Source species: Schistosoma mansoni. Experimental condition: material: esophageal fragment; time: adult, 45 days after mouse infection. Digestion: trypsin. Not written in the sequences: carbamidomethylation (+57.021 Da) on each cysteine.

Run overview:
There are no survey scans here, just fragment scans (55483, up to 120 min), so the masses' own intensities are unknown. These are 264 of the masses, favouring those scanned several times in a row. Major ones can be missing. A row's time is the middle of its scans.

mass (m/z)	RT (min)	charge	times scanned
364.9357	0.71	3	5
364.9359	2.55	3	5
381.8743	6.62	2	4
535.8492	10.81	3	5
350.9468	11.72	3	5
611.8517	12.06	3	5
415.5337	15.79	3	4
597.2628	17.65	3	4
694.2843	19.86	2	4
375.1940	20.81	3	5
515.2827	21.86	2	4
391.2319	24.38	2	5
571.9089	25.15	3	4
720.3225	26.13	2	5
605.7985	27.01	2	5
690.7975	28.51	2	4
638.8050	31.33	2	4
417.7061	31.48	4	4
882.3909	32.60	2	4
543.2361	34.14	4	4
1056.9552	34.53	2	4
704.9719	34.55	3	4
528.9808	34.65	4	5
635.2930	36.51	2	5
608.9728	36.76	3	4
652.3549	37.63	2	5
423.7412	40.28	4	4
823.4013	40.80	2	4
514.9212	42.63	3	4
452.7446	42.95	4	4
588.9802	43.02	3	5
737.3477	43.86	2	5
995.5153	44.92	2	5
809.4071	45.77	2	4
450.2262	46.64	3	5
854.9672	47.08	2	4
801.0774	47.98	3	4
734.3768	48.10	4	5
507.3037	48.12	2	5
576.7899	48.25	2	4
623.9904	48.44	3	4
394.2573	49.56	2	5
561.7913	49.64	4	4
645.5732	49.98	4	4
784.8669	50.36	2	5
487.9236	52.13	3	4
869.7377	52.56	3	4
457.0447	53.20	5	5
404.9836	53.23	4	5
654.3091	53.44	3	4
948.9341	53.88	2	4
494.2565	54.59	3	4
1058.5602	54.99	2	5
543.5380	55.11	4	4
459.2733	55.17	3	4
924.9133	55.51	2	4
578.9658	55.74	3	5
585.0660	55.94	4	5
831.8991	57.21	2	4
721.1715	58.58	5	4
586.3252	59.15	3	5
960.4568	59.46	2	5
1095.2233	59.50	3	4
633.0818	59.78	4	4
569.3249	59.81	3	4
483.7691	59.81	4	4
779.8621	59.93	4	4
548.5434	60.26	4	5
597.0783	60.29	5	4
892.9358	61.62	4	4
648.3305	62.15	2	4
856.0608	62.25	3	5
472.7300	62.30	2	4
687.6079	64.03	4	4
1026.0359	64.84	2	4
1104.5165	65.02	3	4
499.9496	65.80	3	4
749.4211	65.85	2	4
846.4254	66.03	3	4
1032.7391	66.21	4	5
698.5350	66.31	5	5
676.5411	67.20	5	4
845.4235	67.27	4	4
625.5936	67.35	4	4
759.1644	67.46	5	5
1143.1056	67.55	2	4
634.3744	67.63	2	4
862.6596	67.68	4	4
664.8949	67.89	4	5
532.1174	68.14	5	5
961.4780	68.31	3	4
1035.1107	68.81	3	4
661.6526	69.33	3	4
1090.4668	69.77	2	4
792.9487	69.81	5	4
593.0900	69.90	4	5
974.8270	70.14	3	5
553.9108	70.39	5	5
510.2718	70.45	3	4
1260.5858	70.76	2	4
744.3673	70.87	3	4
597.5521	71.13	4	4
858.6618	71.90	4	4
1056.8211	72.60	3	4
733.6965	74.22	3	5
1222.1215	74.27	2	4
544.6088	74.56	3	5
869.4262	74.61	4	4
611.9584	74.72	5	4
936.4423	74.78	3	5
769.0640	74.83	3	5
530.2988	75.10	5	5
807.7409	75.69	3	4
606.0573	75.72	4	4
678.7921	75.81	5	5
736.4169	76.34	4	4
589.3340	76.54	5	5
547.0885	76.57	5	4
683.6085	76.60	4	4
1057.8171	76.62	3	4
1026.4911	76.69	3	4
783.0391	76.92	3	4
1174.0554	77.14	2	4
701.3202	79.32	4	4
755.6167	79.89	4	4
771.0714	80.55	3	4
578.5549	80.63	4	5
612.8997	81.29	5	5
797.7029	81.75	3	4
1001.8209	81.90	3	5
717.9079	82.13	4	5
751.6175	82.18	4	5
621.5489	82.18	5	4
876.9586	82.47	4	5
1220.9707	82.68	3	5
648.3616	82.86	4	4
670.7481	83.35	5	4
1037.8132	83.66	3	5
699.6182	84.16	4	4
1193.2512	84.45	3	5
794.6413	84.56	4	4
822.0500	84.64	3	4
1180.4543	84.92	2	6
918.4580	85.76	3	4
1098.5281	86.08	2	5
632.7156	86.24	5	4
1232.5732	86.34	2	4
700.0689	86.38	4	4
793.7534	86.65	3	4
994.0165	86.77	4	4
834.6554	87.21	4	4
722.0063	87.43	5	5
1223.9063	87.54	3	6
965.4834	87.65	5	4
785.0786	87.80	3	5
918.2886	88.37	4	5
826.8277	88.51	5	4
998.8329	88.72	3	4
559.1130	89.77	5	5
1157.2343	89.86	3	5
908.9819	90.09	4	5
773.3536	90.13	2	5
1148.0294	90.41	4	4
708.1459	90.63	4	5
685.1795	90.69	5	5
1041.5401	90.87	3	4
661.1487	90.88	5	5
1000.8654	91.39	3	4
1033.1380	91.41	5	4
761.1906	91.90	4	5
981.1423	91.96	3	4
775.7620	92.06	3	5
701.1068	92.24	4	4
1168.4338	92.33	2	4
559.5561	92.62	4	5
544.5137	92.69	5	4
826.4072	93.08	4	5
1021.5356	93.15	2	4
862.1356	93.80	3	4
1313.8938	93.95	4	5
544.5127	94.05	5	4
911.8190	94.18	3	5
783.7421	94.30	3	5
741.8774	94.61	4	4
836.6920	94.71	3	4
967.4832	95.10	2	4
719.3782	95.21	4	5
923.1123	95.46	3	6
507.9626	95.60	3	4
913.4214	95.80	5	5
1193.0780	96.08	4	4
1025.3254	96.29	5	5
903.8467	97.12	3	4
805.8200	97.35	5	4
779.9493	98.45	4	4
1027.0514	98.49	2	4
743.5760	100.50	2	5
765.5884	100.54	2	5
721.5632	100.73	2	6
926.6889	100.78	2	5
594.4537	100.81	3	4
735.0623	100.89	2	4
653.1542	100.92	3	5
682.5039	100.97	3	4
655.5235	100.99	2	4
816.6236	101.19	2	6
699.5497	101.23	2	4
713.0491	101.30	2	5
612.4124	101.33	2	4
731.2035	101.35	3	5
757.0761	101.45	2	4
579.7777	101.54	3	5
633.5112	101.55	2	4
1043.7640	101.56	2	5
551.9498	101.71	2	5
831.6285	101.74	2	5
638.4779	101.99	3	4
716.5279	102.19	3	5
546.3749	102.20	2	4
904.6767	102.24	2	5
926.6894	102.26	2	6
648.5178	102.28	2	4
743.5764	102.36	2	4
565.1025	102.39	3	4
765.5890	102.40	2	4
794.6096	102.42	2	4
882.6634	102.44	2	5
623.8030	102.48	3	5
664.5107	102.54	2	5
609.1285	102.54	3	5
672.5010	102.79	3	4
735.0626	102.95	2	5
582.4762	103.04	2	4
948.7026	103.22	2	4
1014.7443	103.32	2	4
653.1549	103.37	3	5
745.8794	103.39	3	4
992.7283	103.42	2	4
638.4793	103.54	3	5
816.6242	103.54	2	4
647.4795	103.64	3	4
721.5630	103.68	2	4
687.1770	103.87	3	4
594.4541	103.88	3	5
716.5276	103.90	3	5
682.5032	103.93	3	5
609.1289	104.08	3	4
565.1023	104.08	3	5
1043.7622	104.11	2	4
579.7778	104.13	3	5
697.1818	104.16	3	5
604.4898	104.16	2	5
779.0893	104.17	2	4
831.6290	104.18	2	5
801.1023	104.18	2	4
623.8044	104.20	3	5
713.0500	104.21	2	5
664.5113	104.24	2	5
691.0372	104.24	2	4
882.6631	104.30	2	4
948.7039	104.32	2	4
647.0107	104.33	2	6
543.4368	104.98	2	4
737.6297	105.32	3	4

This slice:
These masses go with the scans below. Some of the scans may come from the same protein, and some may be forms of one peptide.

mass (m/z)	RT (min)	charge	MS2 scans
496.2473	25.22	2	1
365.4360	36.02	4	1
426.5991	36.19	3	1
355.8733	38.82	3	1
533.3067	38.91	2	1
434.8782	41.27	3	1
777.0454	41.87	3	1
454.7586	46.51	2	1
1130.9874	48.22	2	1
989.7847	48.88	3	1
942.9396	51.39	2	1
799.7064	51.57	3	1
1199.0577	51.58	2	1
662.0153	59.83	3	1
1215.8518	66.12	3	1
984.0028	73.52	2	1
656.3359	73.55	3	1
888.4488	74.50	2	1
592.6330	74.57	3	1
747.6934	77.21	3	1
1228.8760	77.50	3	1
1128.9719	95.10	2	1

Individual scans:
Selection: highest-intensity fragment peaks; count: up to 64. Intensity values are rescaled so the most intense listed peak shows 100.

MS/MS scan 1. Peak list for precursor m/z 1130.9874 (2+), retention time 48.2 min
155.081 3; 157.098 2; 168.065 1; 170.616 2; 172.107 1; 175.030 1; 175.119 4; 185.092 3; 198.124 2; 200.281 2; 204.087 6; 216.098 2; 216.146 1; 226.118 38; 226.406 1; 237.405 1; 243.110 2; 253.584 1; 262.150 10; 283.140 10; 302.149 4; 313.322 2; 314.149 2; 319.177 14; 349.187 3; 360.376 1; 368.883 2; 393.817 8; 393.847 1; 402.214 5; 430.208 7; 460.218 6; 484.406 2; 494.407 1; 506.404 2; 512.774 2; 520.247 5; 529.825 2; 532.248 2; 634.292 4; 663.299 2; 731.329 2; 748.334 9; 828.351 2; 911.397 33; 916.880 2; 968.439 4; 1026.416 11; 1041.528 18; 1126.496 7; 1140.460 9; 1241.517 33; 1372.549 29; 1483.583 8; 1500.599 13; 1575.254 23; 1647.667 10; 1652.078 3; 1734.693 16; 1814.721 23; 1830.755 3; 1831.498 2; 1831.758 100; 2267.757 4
Likeliest peptide: FGPQPSFQMTNDYNNGSNSR
Match probability: 99%
Close rivals: none in contention
Source protein: Annexin (G4VI63)
What each peak is: 155.081 int GP | 157.098 int PS-CO | 175.119 y1 | 185.092 int PS | 198.124 int PQ-CO | 216.098 int TN | 226.118 int PQ | 262.150 y2 | 283.140 int GPQ | 302.149 b3 | 402.214 a4 | 430.208 b4 | 460.218 int QPSF | 520.247 y5 | 634.292 y6 | 748.334 y7 | 911.397 y8 | 1026.416 y9 | 1140.460 y10 | 1241.517 y11 | 1372.549 y12 | 1483.583 y13-NH3 | 1500.599 y13 | 1647.667 y14 | 1734.693 y15 | 1814.721 y16-NH3 | 1831.758 y16

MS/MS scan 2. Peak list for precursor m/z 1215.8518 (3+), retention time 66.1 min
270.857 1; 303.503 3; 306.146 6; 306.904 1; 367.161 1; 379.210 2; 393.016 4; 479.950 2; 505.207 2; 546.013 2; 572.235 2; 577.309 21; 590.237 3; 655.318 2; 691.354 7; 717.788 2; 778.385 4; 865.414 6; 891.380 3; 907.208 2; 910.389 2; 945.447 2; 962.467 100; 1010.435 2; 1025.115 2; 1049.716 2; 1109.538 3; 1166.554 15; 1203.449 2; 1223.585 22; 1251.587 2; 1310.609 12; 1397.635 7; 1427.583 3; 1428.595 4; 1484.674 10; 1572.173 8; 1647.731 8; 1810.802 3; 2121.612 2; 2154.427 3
Likeliest peptide: TGFMGGGPGFTGGTSDYTSGYYSSSGGFPSSNPTGFR
Match probability: 90%
Close rivals: none in contention
Source protein: Annexin (G4VI63)
What each peak is: 306.146 b3 | 379.210 y3 | 577.309 y5 | 590.237 b7-H2O | 691.354 y6 | 778.385 y7 | 865.414 y8 | 891.380 b10-H2O | 945.447 y9-NH3 | 962.467 y9 | 1010.435 b11 | 1109.538 y10 | 1166.554 y11 | 1223.585 y12 | 1310.609 y13 | 1397.635 y14 | 1427.583 b16 | 1428.595 b16 isotope | 1484.674 y15 | 1647.731 y16 | 1810.802 y17

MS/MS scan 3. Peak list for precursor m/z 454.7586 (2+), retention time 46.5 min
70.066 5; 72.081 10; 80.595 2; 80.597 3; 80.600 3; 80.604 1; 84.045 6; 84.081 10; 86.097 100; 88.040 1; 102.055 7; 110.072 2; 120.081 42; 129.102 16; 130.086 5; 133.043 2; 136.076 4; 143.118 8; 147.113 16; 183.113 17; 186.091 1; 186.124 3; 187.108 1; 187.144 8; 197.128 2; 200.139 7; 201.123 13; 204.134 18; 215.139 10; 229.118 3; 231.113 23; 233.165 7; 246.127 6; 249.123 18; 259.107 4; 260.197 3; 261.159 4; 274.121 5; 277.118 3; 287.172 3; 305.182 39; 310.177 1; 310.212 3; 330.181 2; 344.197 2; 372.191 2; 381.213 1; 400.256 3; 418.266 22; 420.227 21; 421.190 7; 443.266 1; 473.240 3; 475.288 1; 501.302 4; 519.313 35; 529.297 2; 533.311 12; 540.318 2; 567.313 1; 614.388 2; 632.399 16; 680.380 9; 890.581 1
Likeliest peptide: EFLTLTGK
Match probability: 99%
Close rivals: none in contention
Source protein: Annexin (G4VI63)
What each peak is: 84.045 immonium E-H2O | 84.081 immonium K-NH3 | 86.097 immonium L/I | 102.055 a1 | 120.081 immonium F | 129.102 y1-H2O | 130.086 y1-NH3 | 147.113 y1 | 186.124 y2-H2O | 187.108 y2-NH3 | 187.144 int LT-CO | 197.128 int LT-H2O | 201.123 y4-NH3++ | 204.134 y2 | 215.139 int LT | 233.165 int FL-CO | 249.123 a2 | 259.107 b2-H2O | 261.159 int FL | 277.118 b2 | 287.172 y3-H2O | 305.182 y3 | 372.191 b3-H2O | 400.256 y4-H2O | 418.266 y4 | 473.240 b4-H2O | 475.288 int FLTL | 501.302 y5-H2O | 519.313 y5 | 614.388 y6-H2O | 632.399 y6

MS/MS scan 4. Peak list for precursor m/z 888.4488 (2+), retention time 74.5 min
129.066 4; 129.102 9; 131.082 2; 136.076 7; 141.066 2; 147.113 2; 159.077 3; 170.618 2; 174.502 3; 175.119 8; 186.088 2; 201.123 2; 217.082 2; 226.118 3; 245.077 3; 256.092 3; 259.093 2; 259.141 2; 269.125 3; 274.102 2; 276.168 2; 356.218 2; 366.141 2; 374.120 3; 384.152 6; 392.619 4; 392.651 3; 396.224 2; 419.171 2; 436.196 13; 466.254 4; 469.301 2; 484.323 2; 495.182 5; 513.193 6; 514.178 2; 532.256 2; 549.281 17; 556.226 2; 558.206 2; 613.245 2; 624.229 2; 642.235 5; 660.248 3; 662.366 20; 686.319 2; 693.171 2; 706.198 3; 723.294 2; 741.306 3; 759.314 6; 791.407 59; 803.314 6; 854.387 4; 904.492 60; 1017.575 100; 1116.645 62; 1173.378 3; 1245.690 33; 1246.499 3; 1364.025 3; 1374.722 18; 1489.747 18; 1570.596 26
Likeliest peptide: GAGTDEEVLIEILCTR
Match probability: 99%
Close rivals: none in contention
Source protein: Annexin (G4VI63)
What each peak is: 129.066 b2 | 131.082 int GT-CO | 141.066 int GT-H2O | 159.077 int GT | 175.119 y1 | 186.088 b3 | 217.082 int TD | 245.077 int DE | 256.092 int GTD-H2O | 259.093 int EE | 259.141 y2-NH3 | 269.125 b4-H2O | 274.102 int GTD | 276.168 y2 | 356.218 int LIE | 374.120 int DEE | 384.152 b5-H2O | 419.171 y3-NH3 | 436.196 y3 | 469.301 int LIEI | 513.193 b6-H2O | 532.256 y4-NH3 | 549.281 y4 | 642.235 b7-H2O | 660.248 b7 | 662.366 y5 | 741.306 b8-H2O | 759.314 b8 | 791.407 y6 | 854.387 b9-H2O | 904.492 y7 | 1017.575 y8 | 1116.645 y9 | 1245.690 y10 | 1374.722 y11 | 1489.747 y12

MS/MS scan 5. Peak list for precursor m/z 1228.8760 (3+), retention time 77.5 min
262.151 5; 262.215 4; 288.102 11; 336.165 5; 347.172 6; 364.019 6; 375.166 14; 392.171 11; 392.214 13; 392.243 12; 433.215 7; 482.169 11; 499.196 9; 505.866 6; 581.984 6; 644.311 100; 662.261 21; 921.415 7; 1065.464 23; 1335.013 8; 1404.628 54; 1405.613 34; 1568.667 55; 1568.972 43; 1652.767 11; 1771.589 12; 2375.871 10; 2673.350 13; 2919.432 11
Likeliest peptide: [Acetyl]-MNPNYPDLSAWNLSGSQDTFPNQGSNYPNGNSR
Match probability: 90%
Close rivals: none in contention
Source protein: Annexin (G4VI63)
What each peak is: 262.151 y2 | 288.102 b2 | 375.166 int PNY | 433.215 y4 | 482.169 b4-NH3 | 499.196 b4 | 644.311 y6 | 662.261 b5 | 921.415 y8 | 1065.464 y10 | 1404.628 y13

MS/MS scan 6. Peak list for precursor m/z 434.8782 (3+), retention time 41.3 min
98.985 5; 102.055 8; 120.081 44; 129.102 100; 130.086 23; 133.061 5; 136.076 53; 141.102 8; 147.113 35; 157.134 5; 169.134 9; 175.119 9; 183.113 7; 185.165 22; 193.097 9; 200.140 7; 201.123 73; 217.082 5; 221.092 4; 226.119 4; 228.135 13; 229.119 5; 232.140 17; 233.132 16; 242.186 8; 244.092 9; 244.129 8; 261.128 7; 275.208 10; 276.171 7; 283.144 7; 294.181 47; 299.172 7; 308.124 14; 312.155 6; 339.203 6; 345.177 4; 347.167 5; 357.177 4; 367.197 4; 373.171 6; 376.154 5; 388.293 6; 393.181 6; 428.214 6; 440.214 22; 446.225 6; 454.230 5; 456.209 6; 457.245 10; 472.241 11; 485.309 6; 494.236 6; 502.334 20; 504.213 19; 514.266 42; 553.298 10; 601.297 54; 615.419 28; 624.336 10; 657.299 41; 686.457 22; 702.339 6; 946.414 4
Likeliest peptide: DLKDETSGYFK
Match probability: 99%
Close rivals: none in contention
Source protein: Annexin (G4VI63)
What each peak is: 102.055 immonium E | 120.081 immonium F | 129.102 y1-H2O | 130.086 y1-NH3 | 136.076 immonium Y | 147.113 y1 | 193.097 int GY-CO | 201.123 a2 | 221.092 int GY | 229.119 b2 | 242.186 int LK | 244.129 int KD | 276.171 y2-H2O | 294.181 y2 | 308.124 int SGY | 339.203 b3-H2O | 373.171 int KDE | 440.214 y3-NH3 | 454.230 b4-H2O | 457.245 y3 | 472.241 b4 | 514.266 y4 | 601.297 y5 | 946.414 y8

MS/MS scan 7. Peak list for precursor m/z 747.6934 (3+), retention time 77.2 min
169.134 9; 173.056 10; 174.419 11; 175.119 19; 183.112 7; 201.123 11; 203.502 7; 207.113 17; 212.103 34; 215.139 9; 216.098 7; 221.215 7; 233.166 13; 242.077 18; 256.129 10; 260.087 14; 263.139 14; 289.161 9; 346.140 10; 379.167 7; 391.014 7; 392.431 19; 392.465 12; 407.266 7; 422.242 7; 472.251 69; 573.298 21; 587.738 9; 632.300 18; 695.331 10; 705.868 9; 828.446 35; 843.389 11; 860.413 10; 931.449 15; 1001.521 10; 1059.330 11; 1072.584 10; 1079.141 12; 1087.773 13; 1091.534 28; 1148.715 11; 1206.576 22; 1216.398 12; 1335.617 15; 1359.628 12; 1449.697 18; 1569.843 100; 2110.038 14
Likeliest peptide: DGSFLSSVLEDFENKTPAER
Match probability: 90%
Close rivals: none in contention
Source protein: Ubiquitin carboxyl-terminal hydrolase (A0A3Q0KSJ1)
What each peak is: 173.056 b2 | 175.119 y1 | 242.077 b3-H2O | 260.087 b3 | 472.251 y4 | 573.298 y5 | 1206.576 y10 | 1335.617 y11

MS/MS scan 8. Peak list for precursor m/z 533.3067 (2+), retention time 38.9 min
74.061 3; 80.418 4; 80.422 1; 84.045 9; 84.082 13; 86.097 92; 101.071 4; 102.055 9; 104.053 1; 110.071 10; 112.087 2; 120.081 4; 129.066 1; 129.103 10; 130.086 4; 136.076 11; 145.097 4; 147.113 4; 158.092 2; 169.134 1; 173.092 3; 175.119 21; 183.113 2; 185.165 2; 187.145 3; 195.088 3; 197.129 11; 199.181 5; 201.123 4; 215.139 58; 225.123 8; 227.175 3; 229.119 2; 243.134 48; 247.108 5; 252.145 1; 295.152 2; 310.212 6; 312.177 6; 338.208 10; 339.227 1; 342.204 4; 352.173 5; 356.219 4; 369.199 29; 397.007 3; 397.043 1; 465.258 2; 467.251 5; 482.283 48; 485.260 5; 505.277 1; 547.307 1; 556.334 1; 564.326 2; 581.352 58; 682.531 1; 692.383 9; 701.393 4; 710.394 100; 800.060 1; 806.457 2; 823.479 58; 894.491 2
Likeliest peptide: ELIEVIGHR
Match probability: 99%
Close rivals: none in contention
Source protein: Annexin (G4VI63)
What each peak is: 84.045 immonium E-H2O | 86.097 immonium L/I | 102.055 a1 | 110.071 immonium H | 112.087 immonium R-NH3 | 158.092 y1-NH3 | 175.119 y1 | 195.088 int GH | 199.181 int LI-CO | 201.123 int EV-CO | 215.139 a2 | 225.123 b2-H2O | 227.175 int LI | 229.119 int EV | 243.134 b2 | 295.152 y2-NH3 | 312.177 y2 | 338.208 b3-H2O | 342.204 int IEV | 352.173 y3-NH3 | 356.219 b3 | 369.199 y3 | 465.258 y4-NH3 | 467.251 b4-H2O | 482.283 y4 | 485.260 b4 | 564.326 y5-NH3 | 581.352 y5 | 692.383 y6-H2O | 710.394 y6 | 806.457 y7-NH3 | 823.479 y7

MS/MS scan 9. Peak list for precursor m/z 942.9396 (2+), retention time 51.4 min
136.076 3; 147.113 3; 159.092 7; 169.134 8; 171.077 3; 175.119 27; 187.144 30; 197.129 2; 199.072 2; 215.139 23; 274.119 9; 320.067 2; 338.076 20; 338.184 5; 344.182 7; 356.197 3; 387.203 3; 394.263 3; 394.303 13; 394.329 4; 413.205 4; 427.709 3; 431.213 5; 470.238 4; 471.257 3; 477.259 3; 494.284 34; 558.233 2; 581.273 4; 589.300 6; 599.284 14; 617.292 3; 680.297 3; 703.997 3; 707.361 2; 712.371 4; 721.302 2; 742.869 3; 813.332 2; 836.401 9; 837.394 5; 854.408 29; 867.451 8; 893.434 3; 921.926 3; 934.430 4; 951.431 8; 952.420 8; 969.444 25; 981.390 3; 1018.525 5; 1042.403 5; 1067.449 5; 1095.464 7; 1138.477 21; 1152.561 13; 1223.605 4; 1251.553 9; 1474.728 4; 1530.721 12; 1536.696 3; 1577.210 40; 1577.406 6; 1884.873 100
Likeliest peptide: TLESWIADDTSGDYRR
Match probability: 99%
Close rivals: none in contention
Source protein: Annexin (G4VI63)
What each peak is: 136.076 immonium Y | 159.092 immonium W | 175.119 y1 | 187.144 a2 | 197.129 b2-H2O | 215.139 b2 | 274.119 int SW | 344.182 b3 | 387.203 int SWI | 413.205 b4-H2O | 431.213 b4 | 477.259 y3-NH3 | 494.284 y3 | 589.300 a5 | 599.284 b5-H2O | 617.292 b5 | 712.371 b6-H2O | 836.401 y7-H2O | 837.394 y7-NH3 | 854.408 y7 | 934.430 parent-NH3++ | 951.431 y8-H2O | 952.420 y8-NH3 | 969.444 y8 | 1067.449 y9-NH3 | 1138.477 y10-NH3 | 1251.553 y11-NH3 | 1884.873 parent

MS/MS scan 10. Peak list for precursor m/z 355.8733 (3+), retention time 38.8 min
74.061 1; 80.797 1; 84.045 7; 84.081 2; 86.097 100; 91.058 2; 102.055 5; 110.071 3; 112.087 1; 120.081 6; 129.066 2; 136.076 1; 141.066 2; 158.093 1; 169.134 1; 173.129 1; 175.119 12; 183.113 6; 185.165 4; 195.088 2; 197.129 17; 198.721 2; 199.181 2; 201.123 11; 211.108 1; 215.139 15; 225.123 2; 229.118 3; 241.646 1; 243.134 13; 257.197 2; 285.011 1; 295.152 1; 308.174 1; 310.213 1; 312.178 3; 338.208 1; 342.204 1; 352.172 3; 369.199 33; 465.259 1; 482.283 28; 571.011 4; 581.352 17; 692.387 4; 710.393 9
Same neutral mass as scan 8, at another charge and at about the same time. The peaks in common include scan 8's b2, y1, y2, y3, y4, y5 and y6.
Likeliest peptide: ELIEVIGHR
Match probability: 99%
Close rivals: none in contention
Source protein: Annexin (G4VI63)
What each peak is: 84.045 immonium E-H2O | 86.097 immonium L/I | 102.055 a1 | 110.071 immonium H | 112.087 immonium R-NH3 | 158.093 y1-NH3 | 175.119 y1 | 195.088 int GH | 201.123 int EV-CO | 211.108 int EV-H2O | 215.139 a2 | 225.123 b2-H2O | 229.118 int EV | 241.646 y4++ | 243.134 b2 | 295.152 y2-NH3 | 308.174 int IGH | 312.178 y2 | 338.208 b3-H2O | 342.204 int IEV | 352.172 y3-NH3 | 369.199 y3 | 465.259 y4-NH3 | 482.283 y4 | 581.352 y5 | 692.387 y6-H2O | 710.393 y6

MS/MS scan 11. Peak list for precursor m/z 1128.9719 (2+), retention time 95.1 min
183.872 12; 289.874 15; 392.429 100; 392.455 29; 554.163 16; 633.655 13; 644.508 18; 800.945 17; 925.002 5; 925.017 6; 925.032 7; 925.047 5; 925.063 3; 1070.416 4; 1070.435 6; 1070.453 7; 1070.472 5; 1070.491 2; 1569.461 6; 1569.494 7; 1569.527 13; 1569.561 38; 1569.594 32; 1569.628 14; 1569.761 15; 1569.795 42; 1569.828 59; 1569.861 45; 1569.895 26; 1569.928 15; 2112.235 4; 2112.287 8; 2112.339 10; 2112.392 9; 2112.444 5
Likeliest peptide: no reliable match

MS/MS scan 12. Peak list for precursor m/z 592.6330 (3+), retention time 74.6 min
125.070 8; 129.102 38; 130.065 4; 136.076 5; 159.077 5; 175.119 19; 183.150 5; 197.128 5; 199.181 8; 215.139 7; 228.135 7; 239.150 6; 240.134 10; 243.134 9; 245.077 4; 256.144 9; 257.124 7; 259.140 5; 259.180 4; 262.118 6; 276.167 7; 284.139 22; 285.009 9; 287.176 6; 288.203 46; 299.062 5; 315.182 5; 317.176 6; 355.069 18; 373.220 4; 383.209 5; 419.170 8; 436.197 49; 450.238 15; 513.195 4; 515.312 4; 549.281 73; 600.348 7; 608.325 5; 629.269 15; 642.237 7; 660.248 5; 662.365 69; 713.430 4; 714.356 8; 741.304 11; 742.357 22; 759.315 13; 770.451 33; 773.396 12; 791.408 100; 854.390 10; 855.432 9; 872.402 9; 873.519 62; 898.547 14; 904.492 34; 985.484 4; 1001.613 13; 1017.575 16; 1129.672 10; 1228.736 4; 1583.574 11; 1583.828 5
The same neutral mass as scan 4, at another charge and at about the same time. Recurring here: that scan's y1, y2, y3, y4, y5, y6, y7 and y8.
Likeliest peptide: GAGTDEEVLIEILCTR
Match probability: 99%
Close rivals: none in contention
Source protein: Annexin (G4VI63)
What each peak is: 159.077 int GT | 175.119 y1 | 215.139 int IE-CO | 243.134 int IE | 245.077 int DE | 259.140 y2-NH3 | 276.167 y2 | 419.170 y3-NH3 | 436.197 y3 | 513.195 b6-H2O | 549.281 y4 | 642.237 b7-H2O | 660.248 b7 | 662.365 y5 | 741.304 b8-H2O | 759.315 b8 | 773.396 y6-H2O | 791.408 y6 | 854.390 b9-H2O | 872.402 b9 | 904.492 y7 | 985.484 b10 | 1017.575 y8
Likely interfering peptide: GEGTHFIIPWVQKPIIFDIR/4 at m/z 592.33, with 288.203 y2 | 629.269 b6 | 742.357 b7 | 855.432 b8 | 873.519 y7 | 1001.613 y8 | 1129.672 y9 | 1228.736 y10

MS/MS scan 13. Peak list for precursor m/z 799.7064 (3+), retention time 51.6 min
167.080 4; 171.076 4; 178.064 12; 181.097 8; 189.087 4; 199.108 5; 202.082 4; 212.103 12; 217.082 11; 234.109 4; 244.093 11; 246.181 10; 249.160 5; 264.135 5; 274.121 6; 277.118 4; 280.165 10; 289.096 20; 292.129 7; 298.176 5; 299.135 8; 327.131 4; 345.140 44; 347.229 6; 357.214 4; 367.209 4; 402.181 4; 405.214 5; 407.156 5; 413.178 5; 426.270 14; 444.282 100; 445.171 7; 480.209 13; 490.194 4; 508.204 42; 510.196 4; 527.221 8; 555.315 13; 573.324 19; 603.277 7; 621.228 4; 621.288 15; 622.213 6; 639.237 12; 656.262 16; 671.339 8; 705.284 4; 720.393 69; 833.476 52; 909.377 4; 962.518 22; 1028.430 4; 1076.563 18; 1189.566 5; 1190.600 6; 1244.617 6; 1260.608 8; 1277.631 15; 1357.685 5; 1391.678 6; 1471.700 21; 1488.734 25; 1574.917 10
Likeliest peptide: TDQYICQPNSNNEIFEPTVK
Match probability: 99%
Close rivals: none in contention
Source protein: Annexin (G4VI63)
What each peak is: 181.097 int PT-H2O | 189.087 a2 | 199.108 int PT | 202.082 int NS | 212.103 int PN | 217.082 b2 | 244.093 int DQ | 246.181 y2 | 264.135 int QY-CO | 274.121 int IC | 277.118 int FE | 280.165 int PTV-H2O | 289.096 int CQ | 292.129 int QY | 298.176 int PTV | 299.135 int PNS | 327.131 b3-H2O | 345.140 b3 | 347.229 y3 | 402.181 int ICQ | 405.214 int QYI | 407.156 int DQY | 413.178 int PNSN | 426.270 y4-H2O | 444.282 y4 | 445.171 int SNNE | 480.209 a4 | 490.194 b4-H2O | 508.204 b4 | 527.221 int PNSNN | 555.315 y5-H2O | 573.324 y5 | 603.277 b5-H2O | 621.288 b5 | 656.262 int PNSNNE | 720.393 y6 | 833.476 y7 | 909.377 b7 | 962.518 y8 | 1076.563 y9 | 1190.600 y10 | 1260.608 y11-NH3 | 1277.631 y11 | 1391.678 y12 | 1471.700 y13-NH3 | 1488.734 y13

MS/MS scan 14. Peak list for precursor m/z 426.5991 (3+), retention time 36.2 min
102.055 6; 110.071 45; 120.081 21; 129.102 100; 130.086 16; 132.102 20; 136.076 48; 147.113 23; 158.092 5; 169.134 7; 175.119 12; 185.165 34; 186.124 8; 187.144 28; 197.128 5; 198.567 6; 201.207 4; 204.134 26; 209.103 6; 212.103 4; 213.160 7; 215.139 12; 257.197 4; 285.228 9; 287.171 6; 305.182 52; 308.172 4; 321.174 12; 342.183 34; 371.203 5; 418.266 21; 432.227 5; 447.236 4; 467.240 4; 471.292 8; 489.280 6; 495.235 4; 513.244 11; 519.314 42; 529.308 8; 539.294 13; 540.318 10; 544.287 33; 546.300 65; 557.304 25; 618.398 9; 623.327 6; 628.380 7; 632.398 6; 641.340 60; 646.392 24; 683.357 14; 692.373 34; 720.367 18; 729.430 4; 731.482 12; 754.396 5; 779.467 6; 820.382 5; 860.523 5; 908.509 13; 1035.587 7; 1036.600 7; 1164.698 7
Compared with scan 3, this peptide measures about 369.27 Da heavier. The peaks in common include that scan's y1, y2, y3, y4, y5 and y6. Moved by the same mass: scan 3's b2 to 646.392 (b5 here).
Likeliest peptide: IKKEFLTLTGK
Match probability: 99%
Close rivals: none in contention
Source protein: Annexin (G4VI63)
What each peak is: 102.055 immonium E | 120.081 immonium F | 129.102 y1-H2O | 130.086 y1-NH3 | 147.113 y1 | 186.124 y2-H2O | 204.134 y2 | 287.171 y3-H2O | 305.182 y3 | 418.266 y4 | 519.314 y5 | 618.398 a5 | 628.380 b5-H2O | 632.398 y6 | 646.392 b5 | 779.467 y7 | 860.523 b7 | 908.509 y8 | 1036.600 y9 | 1164.698 y10

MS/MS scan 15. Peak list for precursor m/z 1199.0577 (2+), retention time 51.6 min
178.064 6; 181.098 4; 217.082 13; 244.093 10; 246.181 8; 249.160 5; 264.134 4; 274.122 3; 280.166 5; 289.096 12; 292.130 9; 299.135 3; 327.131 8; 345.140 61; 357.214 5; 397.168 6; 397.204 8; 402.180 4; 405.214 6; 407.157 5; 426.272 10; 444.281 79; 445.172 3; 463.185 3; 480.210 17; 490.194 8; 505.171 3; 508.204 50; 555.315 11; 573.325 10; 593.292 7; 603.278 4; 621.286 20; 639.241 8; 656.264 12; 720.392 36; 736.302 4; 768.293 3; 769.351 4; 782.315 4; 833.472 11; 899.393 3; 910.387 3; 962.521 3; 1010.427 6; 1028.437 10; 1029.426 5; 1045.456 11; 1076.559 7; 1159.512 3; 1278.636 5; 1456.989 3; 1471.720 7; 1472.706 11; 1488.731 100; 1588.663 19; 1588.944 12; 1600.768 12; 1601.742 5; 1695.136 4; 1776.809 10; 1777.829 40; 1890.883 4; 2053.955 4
The same neutral mass as scan 13, at another charge and at about the same time. Recurring here: that scan's y2, y4, y5, y6, y7, y8, y9 and y13.
Likeliest peptide: TDQYICQPNSNNEIFEPTVK
Match probability: 99%
Close rivals: none in contention
Source protein: Annexin (G4VI63)
What each peak is: 217.082 b2 | 244.093 int DQ | 246.181 y2 | 264.134 int QY-CO | 274.122 int IC | 289.096 int CQ | 292.130 int QY | 299.135 int PNS | 327.131 b3-H2O | 345.140 b3 | 402.180 int ICQ | 405.214 int QYI | 407.157 int DQY | 426.272 y4-H2O | 444.281 y4 | 480.210 a4 | 490.194 b4-H2O | 508.204 b4 | 555.315 y5-H2O | 573.325 y5 | 593.292 a5 | 603.278 b5-H2O | 621.286 b5 | 656.264 int PNSNNE | 720.392 y6 | 833.472 y7 | 962.521 y8 | 1076.559 y9 | 1488.731 y13 | 1776.809 y15

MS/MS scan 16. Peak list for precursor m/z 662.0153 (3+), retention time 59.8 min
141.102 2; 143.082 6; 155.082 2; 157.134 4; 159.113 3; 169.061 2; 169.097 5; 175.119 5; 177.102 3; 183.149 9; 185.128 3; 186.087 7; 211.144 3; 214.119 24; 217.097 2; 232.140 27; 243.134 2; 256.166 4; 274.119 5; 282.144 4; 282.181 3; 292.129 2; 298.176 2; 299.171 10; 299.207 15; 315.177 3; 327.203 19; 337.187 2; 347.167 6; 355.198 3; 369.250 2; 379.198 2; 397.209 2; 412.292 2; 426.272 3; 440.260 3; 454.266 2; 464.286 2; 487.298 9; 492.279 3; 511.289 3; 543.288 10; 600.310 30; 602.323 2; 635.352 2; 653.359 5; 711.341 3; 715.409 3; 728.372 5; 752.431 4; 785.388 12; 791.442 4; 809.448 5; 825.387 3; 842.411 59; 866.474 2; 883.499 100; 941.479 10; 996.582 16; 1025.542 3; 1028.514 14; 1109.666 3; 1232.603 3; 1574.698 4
Likeliest peptide: QGLPISGVGFSVGGQGPVDGR
Match probability: 99%
Close rivals: none in contention
Source protein: Annexin (G4VI63)
What each peak is: 155.082 int GP | 169.061 b2-NH3 | 175.119 y1 | 183.149 int LP-CO | 186.087 b2 | 211.144 int LP | 214.119 int GVG | 232.140 y2 | 274.119 int GFS-H2O | 282.144 b3-NH3 | 292.129 int GFS | 298.176 int PIS | 299.171 b3 | 347.167 y3 | 355.198 int PISG | 379.198 b4-NH3 | 454.266 int PISGV | 492.279 b5-NH3 | 511.289 int PISGVG | 543.288 y5 | 600.310 y6 | 635.352 b7-H2O | 653.359 b7 | 711.341 y7-NH3 | 728.372 y7 | 752.431 b8 | 785.388 y8 | 791.442 b9-H2O | 809.448 b9 | 825.387 y9-NH3 | 842.411 y9 | 941.479 y10 | 1025.542 b11-H2O | 1028.514 y11 | 1232.603 y13

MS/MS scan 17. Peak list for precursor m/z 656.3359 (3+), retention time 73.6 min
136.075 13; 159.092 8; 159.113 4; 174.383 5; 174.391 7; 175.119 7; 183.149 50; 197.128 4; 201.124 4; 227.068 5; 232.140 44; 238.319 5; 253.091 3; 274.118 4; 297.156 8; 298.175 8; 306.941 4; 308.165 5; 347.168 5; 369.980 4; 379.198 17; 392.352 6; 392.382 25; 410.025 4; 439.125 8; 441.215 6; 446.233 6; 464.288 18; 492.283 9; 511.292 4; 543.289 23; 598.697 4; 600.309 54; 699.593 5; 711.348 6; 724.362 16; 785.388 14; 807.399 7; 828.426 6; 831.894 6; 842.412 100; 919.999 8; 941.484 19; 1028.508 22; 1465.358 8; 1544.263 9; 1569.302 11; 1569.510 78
Compared with scan 16, this peptide measures about 17.04 Da lighter. Recurring here: that scan's y2, y3, y5, y6, y8, y9, y10 and y11.
Likeliest peptide: [Gln->pyro-Glu]-QGLPISGVGFSVGGQGPVDGR
Match probability: 99%
Close rivals: none in contention
Source protein: Annexin (G4VI63)
What each peak is: 175.119 y1 | 197.128 int PV | 201.124 int IS | 232.140 y2 | 298.175 int PIS | 347.168 y3 | 379.198 b4 | 446.233 y4 | 464.288 a5 | 492.283 b5 | 543.289 y5 | 600.309 y6 | 711.348 y7-NH3 | 785.388 y8 | 842.412 y9 | 941.484 y10 | 1028.508 y11

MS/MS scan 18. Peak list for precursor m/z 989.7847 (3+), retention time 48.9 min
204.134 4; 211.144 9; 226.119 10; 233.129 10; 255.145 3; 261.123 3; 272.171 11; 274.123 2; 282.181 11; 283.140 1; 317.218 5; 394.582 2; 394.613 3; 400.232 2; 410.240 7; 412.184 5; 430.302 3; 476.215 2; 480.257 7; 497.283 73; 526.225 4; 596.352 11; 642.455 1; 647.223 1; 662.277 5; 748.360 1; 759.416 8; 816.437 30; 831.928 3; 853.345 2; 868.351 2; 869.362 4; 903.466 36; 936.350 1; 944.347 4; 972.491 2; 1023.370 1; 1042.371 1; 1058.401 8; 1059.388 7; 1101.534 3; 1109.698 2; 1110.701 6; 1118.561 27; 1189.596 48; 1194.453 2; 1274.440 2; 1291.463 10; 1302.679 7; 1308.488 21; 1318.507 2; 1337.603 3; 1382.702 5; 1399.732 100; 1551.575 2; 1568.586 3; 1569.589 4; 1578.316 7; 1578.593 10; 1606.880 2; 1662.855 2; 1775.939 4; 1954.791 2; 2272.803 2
Likeliest peptide: YSPQGENCSGNNPYPIAQSSGYVPGAPR
Match probability: 99%
Close rivals: none in contention
Source protein: Annexin (G4VI63)
What each peak is: 211.144 int PI | 226.119 int PQ | 233.129 int PY-CO | 255.145 y2-NH3 | 261.123 int PY | 272.171 y2 | 282.181 int PIA | 283.140 int PQG | 400.232 y4 | 410.240 int PIAQ | 412.184 int PQGE | 476.215 b4 | 480.257 y5-NH3 | 497.283 y5 | 526.225 int PQGEN | 596.352 y6 | 662.277 b6 | 759.416 y7 | 816.437 y8 | 903.466 y9 | 936.350 b8 | 972.491 y10-H2O | 1101.534 y11-NH3 | 1118.561 y11 | 1189.596 y12 | 1194.453 b11 | 1291.463 b12-NH3 | 1302.679 y13 | 1308.488 b12 | 1382.702 y14-NH3 | 1399.732 y14 | 1551.575 b14-NH3
Likely interfering peptide: LCVNHEDVRPDIVLLGK/2 at m/z 989.03, with 204.134 y2 | 274.123 b2 | 317.218 y3 | 430.302 y4 | 642.455 y6 | 1109.698 y10

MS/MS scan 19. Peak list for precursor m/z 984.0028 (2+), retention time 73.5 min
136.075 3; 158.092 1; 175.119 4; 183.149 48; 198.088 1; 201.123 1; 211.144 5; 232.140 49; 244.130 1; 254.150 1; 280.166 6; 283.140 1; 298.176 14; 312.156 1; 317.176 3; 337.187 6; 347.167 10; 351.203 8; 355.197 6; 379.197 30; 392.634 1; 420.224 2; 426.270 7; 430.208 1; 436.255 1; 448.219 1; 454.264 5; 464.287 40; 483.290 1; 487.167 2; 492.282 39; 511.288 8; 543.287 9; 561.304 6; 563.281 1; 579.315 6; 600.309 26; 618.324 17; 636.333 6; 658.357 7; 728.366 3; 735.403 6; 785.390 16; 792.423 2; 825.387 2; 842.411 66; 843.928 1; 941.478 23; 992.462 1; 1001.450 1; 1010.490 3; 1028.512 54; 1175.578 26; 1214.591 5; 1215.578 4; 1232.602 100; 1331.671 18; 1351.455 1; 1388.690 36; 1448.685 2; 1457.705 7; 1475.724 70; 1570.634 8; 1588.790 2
The same neutral mass as scan 17, at another charge and at about the same time. The peaks in common include scan 17's y2, y3, y5, y6, y8, y9, y10 and y11.
Likeliest peptide: [Gln->pyro-Glu]-QGLPISGVGFSVGGQGPVDGR
Match probability: 99%
Close rivals: none in contention
Source protein: Annexin (G4VI63)
What each peak is: 158.092 y1-NH3 | 175.119 y1 | 183.149 int LP-CO | 201.123 int IS | 211.144 int LP | 232.140 y2 | 244.130 int SGV | 254.150 a3 | 280.166 int PIS-H2O | 283.140 int QGP | 298.176 int PIS | 312.156 int PVD | 347.167 y3 | 351.203 a4 | 355.197 int PISG | 379.197 b4 | 454.264 int PISGV | 464.287 a5 | 492.282 b5 | 511.288 int PISGVG | 543.287 y5 | 561.304 b6-H2O | 579.315 b6 | 600.309 y6 | 618.324 b7-H2O | 636.333 b7 | 728.366 y7 | 735.403 b8 | 785.390 y8 | 792.423 b9 | 825.387 y9-NH3 | 842.411 y9 | 941.478 y10 | 1028.512 y11 | 1175.578 y12 | 1214.591 y13-H2O | 1215.578 y13-NH3 | 1232.602 y13 | 1331.671 y14 | 1388.690 y15 | 1457.705 y16-H2O | 1475.724 y16

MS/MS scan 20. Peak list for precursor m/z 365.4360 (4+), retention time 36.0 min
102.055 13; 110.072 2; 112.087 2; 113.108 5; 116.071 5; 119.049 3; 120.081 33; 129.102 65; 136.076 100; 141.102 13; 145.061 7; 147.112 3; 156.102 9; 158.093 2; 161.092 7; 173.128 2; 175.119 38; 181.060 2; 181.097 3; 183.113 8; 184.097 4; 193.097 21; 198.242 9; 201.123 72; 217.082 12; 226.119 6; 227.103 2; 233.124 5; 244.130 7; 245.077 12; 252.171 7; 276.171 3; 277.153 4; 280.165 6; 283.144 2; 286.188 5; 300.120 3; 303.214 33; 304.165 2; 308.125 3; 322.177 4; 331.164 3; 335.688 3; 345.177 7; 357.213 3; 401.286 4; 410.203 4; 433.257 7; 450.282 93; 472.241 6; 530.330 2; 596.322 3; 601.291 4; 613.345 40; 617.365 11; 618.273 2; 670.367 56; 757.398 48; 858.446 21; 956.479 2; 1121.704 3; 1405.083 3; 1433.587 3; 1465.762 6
Against scan 6, this peptide measures about 156.10 Da heavier. Shared peaks include that scan's b4. Shifted by that mass: scan 6's y1 to 303.214 (y2 here), y2 to 450.282 (y3 here), y3 to 613.345 (y4 here), y4 to 670.367 (y5 here), y5 to 757.398 (y6 here).
Likeliest peptide: DLKDETSGYFKR
Match probability: 95%
Close rivals: none in contention
Source protein: Annexin (G4VI63)
What each peak is: 102.055 immonium E | 112.087 immonium R-NH3 | 120.081 immonium F | 136.076 immonium Y | 145.061 int SG | 158.093 y1-NH3 | 175.119 y1 | 201.123 a2 | 217.082 int DE-CO | 244.130 int KD | 245.077 int DE | 276.171 int FK | 286.188 y2-NH3 | 303.214 y2 | 308.125 int SGY | 335.688 y5++ | 357.213 b3 | 433.257 y3-NH3 | 450.282 y3 | 472.241 b4 | 596.322 y4-NH3 | 613.345 y4 | 670.367 y5 | 757.398 y6 | 858.446 y7

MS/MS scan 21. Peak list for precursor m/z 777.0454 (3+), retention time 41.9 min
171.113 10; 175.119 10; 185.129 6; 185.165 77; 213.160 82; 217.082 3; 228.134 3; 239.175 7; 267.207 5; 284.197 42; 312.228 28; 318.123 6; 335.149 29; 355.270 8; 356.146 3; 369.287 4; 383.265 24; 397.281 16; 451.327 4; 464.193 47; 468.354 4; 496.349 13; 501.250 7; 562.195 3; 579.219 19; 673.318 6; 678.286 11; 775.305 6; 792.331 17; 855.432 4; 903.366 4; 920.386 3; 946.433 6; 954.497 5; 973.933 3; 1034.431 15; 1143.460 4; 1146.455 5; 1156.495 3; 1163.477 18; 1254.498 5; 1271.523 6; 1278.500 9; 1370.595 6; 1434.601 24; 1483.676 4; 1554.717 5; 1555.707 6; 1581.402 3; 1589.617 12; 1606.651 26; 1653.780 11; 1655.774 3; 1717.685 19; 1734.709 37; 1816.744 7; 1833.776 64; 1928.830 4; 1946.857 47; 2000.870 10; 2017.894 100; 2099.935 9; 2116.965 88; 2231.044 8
Likeliest peptide: VLVALVQGDRDENQNVDECR
Match probability: 99%
Close rivals: none in contention
Source protein: Annexin (G4VI63)
What each peak is: 171.113 int VA | 175.119 y1 | 185.129 int AL | 185.165 a2 | 213.160 b2 | 228.134 int VQ | 284.197 int LVA | 312.228 b3 | 318.123 y2-NH3 | 335.149 y2 | 355.270 a4 | 383.265 b4 | 397.281 int LVAL | 464.193 y3 | 468.354 a5 | 496.349 b5 | 562.195 y4-NH3 | 579.219 y4 | 678.286 y5 | 792.331 y6 | 903.366 y7-NH3 | 920.386 y7 | 973.933 y16++ | 1034.431 y8 | 1146.455 y9-NH3 | 1163.477 y9 | 1278.500 y10 | 1434.601 y11 | 1589.617 y13-NH3 | 1606.651 y13 | 1717.685 y14-NH3 | 1734.709 y14 | 1816.744 y15-NH3 | 1833.776 y15 | 1946.857 y16 | 2000.870 y17-NH3 | 2017.894 y17 | 2099.935 y18-NH3 | 2116.965 y18

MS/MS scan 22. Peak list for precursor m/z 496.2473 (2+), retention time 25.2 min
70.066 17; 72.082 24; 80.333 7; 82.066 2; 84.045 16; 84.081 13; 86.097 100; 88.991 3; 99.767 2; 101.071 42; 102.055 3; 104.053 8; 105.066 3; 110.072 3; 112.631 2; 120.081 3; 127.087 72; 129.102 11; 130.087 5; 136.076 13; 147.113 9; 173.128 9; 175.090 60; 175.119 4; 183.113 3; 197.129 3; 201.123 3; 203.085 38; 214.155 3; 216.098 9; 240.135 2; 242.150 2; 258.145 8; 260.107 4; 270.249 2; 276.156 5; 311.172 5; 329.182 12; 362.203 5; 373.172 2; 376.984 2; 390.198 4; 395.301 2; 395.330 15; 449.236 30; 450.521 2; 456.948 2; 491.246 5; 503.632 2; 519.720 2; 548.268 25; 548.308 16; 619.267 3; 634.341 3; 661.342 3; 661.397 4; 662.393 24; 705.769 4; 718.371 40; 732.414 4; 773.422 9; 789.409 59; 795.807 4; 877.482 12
Likeliest peptide: AMAGLGTNEK
Match probability: 99%
Close rivals: none in contention
Source protein: Annexin (G4VI63)
What each peak is: 84.045 immonium E-H2O | 84.081 immonium K-NH3 | 86.097 immonium L/I | 102.055 immonium E | 104.053 immonium M | 129.102 y1-H2O | 130.087 y1-NH3 | 147.113 y1 | 175.090 a2 | 203.085 b2 | 216.098 int TN | 242.150 int AGL | 258.145 y2-H2O | 260.107 int MAG | 276.156 y2 | 373.172 y3-NH3 | 390.198 y3 | 491.246 y4 | 548.268 y5 | 718.371 y7 | 789.409 y8
Likely interfering peptide: LSQLVSSQK/2 at m/z 495.29, with 201.123 b2 | 329.182 b3 | 362.203 y3 | 449.236 y4 | 548.308 y5

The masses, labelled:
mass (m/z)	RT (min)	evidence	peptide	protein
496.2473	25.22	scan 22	AMAGLGTNEK	Annexin (G4VI63)
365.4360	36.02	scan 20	DLKDETSGYFKR	Annexin (G4VI63)
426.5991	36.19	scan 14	IKKEFLTLTGK	Annexin (G4VI63)
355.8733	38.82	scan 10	ELIEVIGHR	Annexin (G4VI63)
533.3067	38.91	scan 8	ELIEVIGHR	Annexin (G4VI63)
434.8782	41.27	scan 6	DLKDETSGYFK	Annexin (G4VI63)
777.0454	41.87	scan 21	VLVALVQGDRDENQNVDECR	Annexin (G4VI63)
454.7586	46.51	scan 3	EFLTLTGK	Annexin (G4VI63)
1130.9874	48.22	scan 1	FGPQPSFQMTNDYNNGSNSR	Annexin (G4VI63)
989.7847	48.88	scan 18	YSPQGENCSGNNPYPIAQSSGYVPGAPR	Annexin (G4VI63)
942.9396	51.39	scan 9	TLESWIADDTSGDYRR	Annexin (G4VI63)
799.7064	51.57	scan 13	TDQYICQPNSNNEIFEPTVK	Annexin (G4VI63)
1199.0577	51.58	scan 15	TDQYICQPNSNNEIFEPTVK	Annexin (G4VI63)
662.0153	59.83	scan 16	QGLPISGVGFSVGGQGPVDGR	Annexin (G4VI63)
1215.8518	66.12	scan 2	TGFMGGGPGFTGGTSDYTSGYYSSSGGFPSSNPTGFR	Annexin (G4VI63)
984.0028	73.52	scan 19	[Gln->pyro-Glu]-QGLPISGVGFSVGGQGPVDGR	Annexin (G4VI63)
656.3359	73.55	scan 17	[Gln->pyro-Glu]-QGLPISGVGFSVGGQGPVDGR	Annexin (G4VI63)
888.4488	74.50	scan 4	GAGTDEEVLIEILCTR	Annexin (G4VI63)
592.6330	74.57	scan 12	GAGTDEEVLIEILCTR	Annexin (G4VI63)
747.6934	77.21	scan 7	DGSFLSSVLEDFENKTPAER	Ubiquitin carboxyl-terminal hydrolase (A0A3Q0KSJ1)
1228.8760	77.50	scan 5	[Acetyl]-MNPNYPDLSAWNLSGSQDTFPNQGSNYPNGNSR	Annexin (G4VI63)
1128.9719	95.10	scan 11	unknown	-

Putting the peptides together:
- Scans 1, 2, 3, 4, 5, 6, 8, 9, 10, 12, 13, 14, 15, 16, 17, 18, 19, 20, 21 and 22: 15 peptides of Annexin (G4VI63). These scans cover residues 1-33, 53-178, 195-213, 270-285, 309-340 and 453-479 of its 487 residues.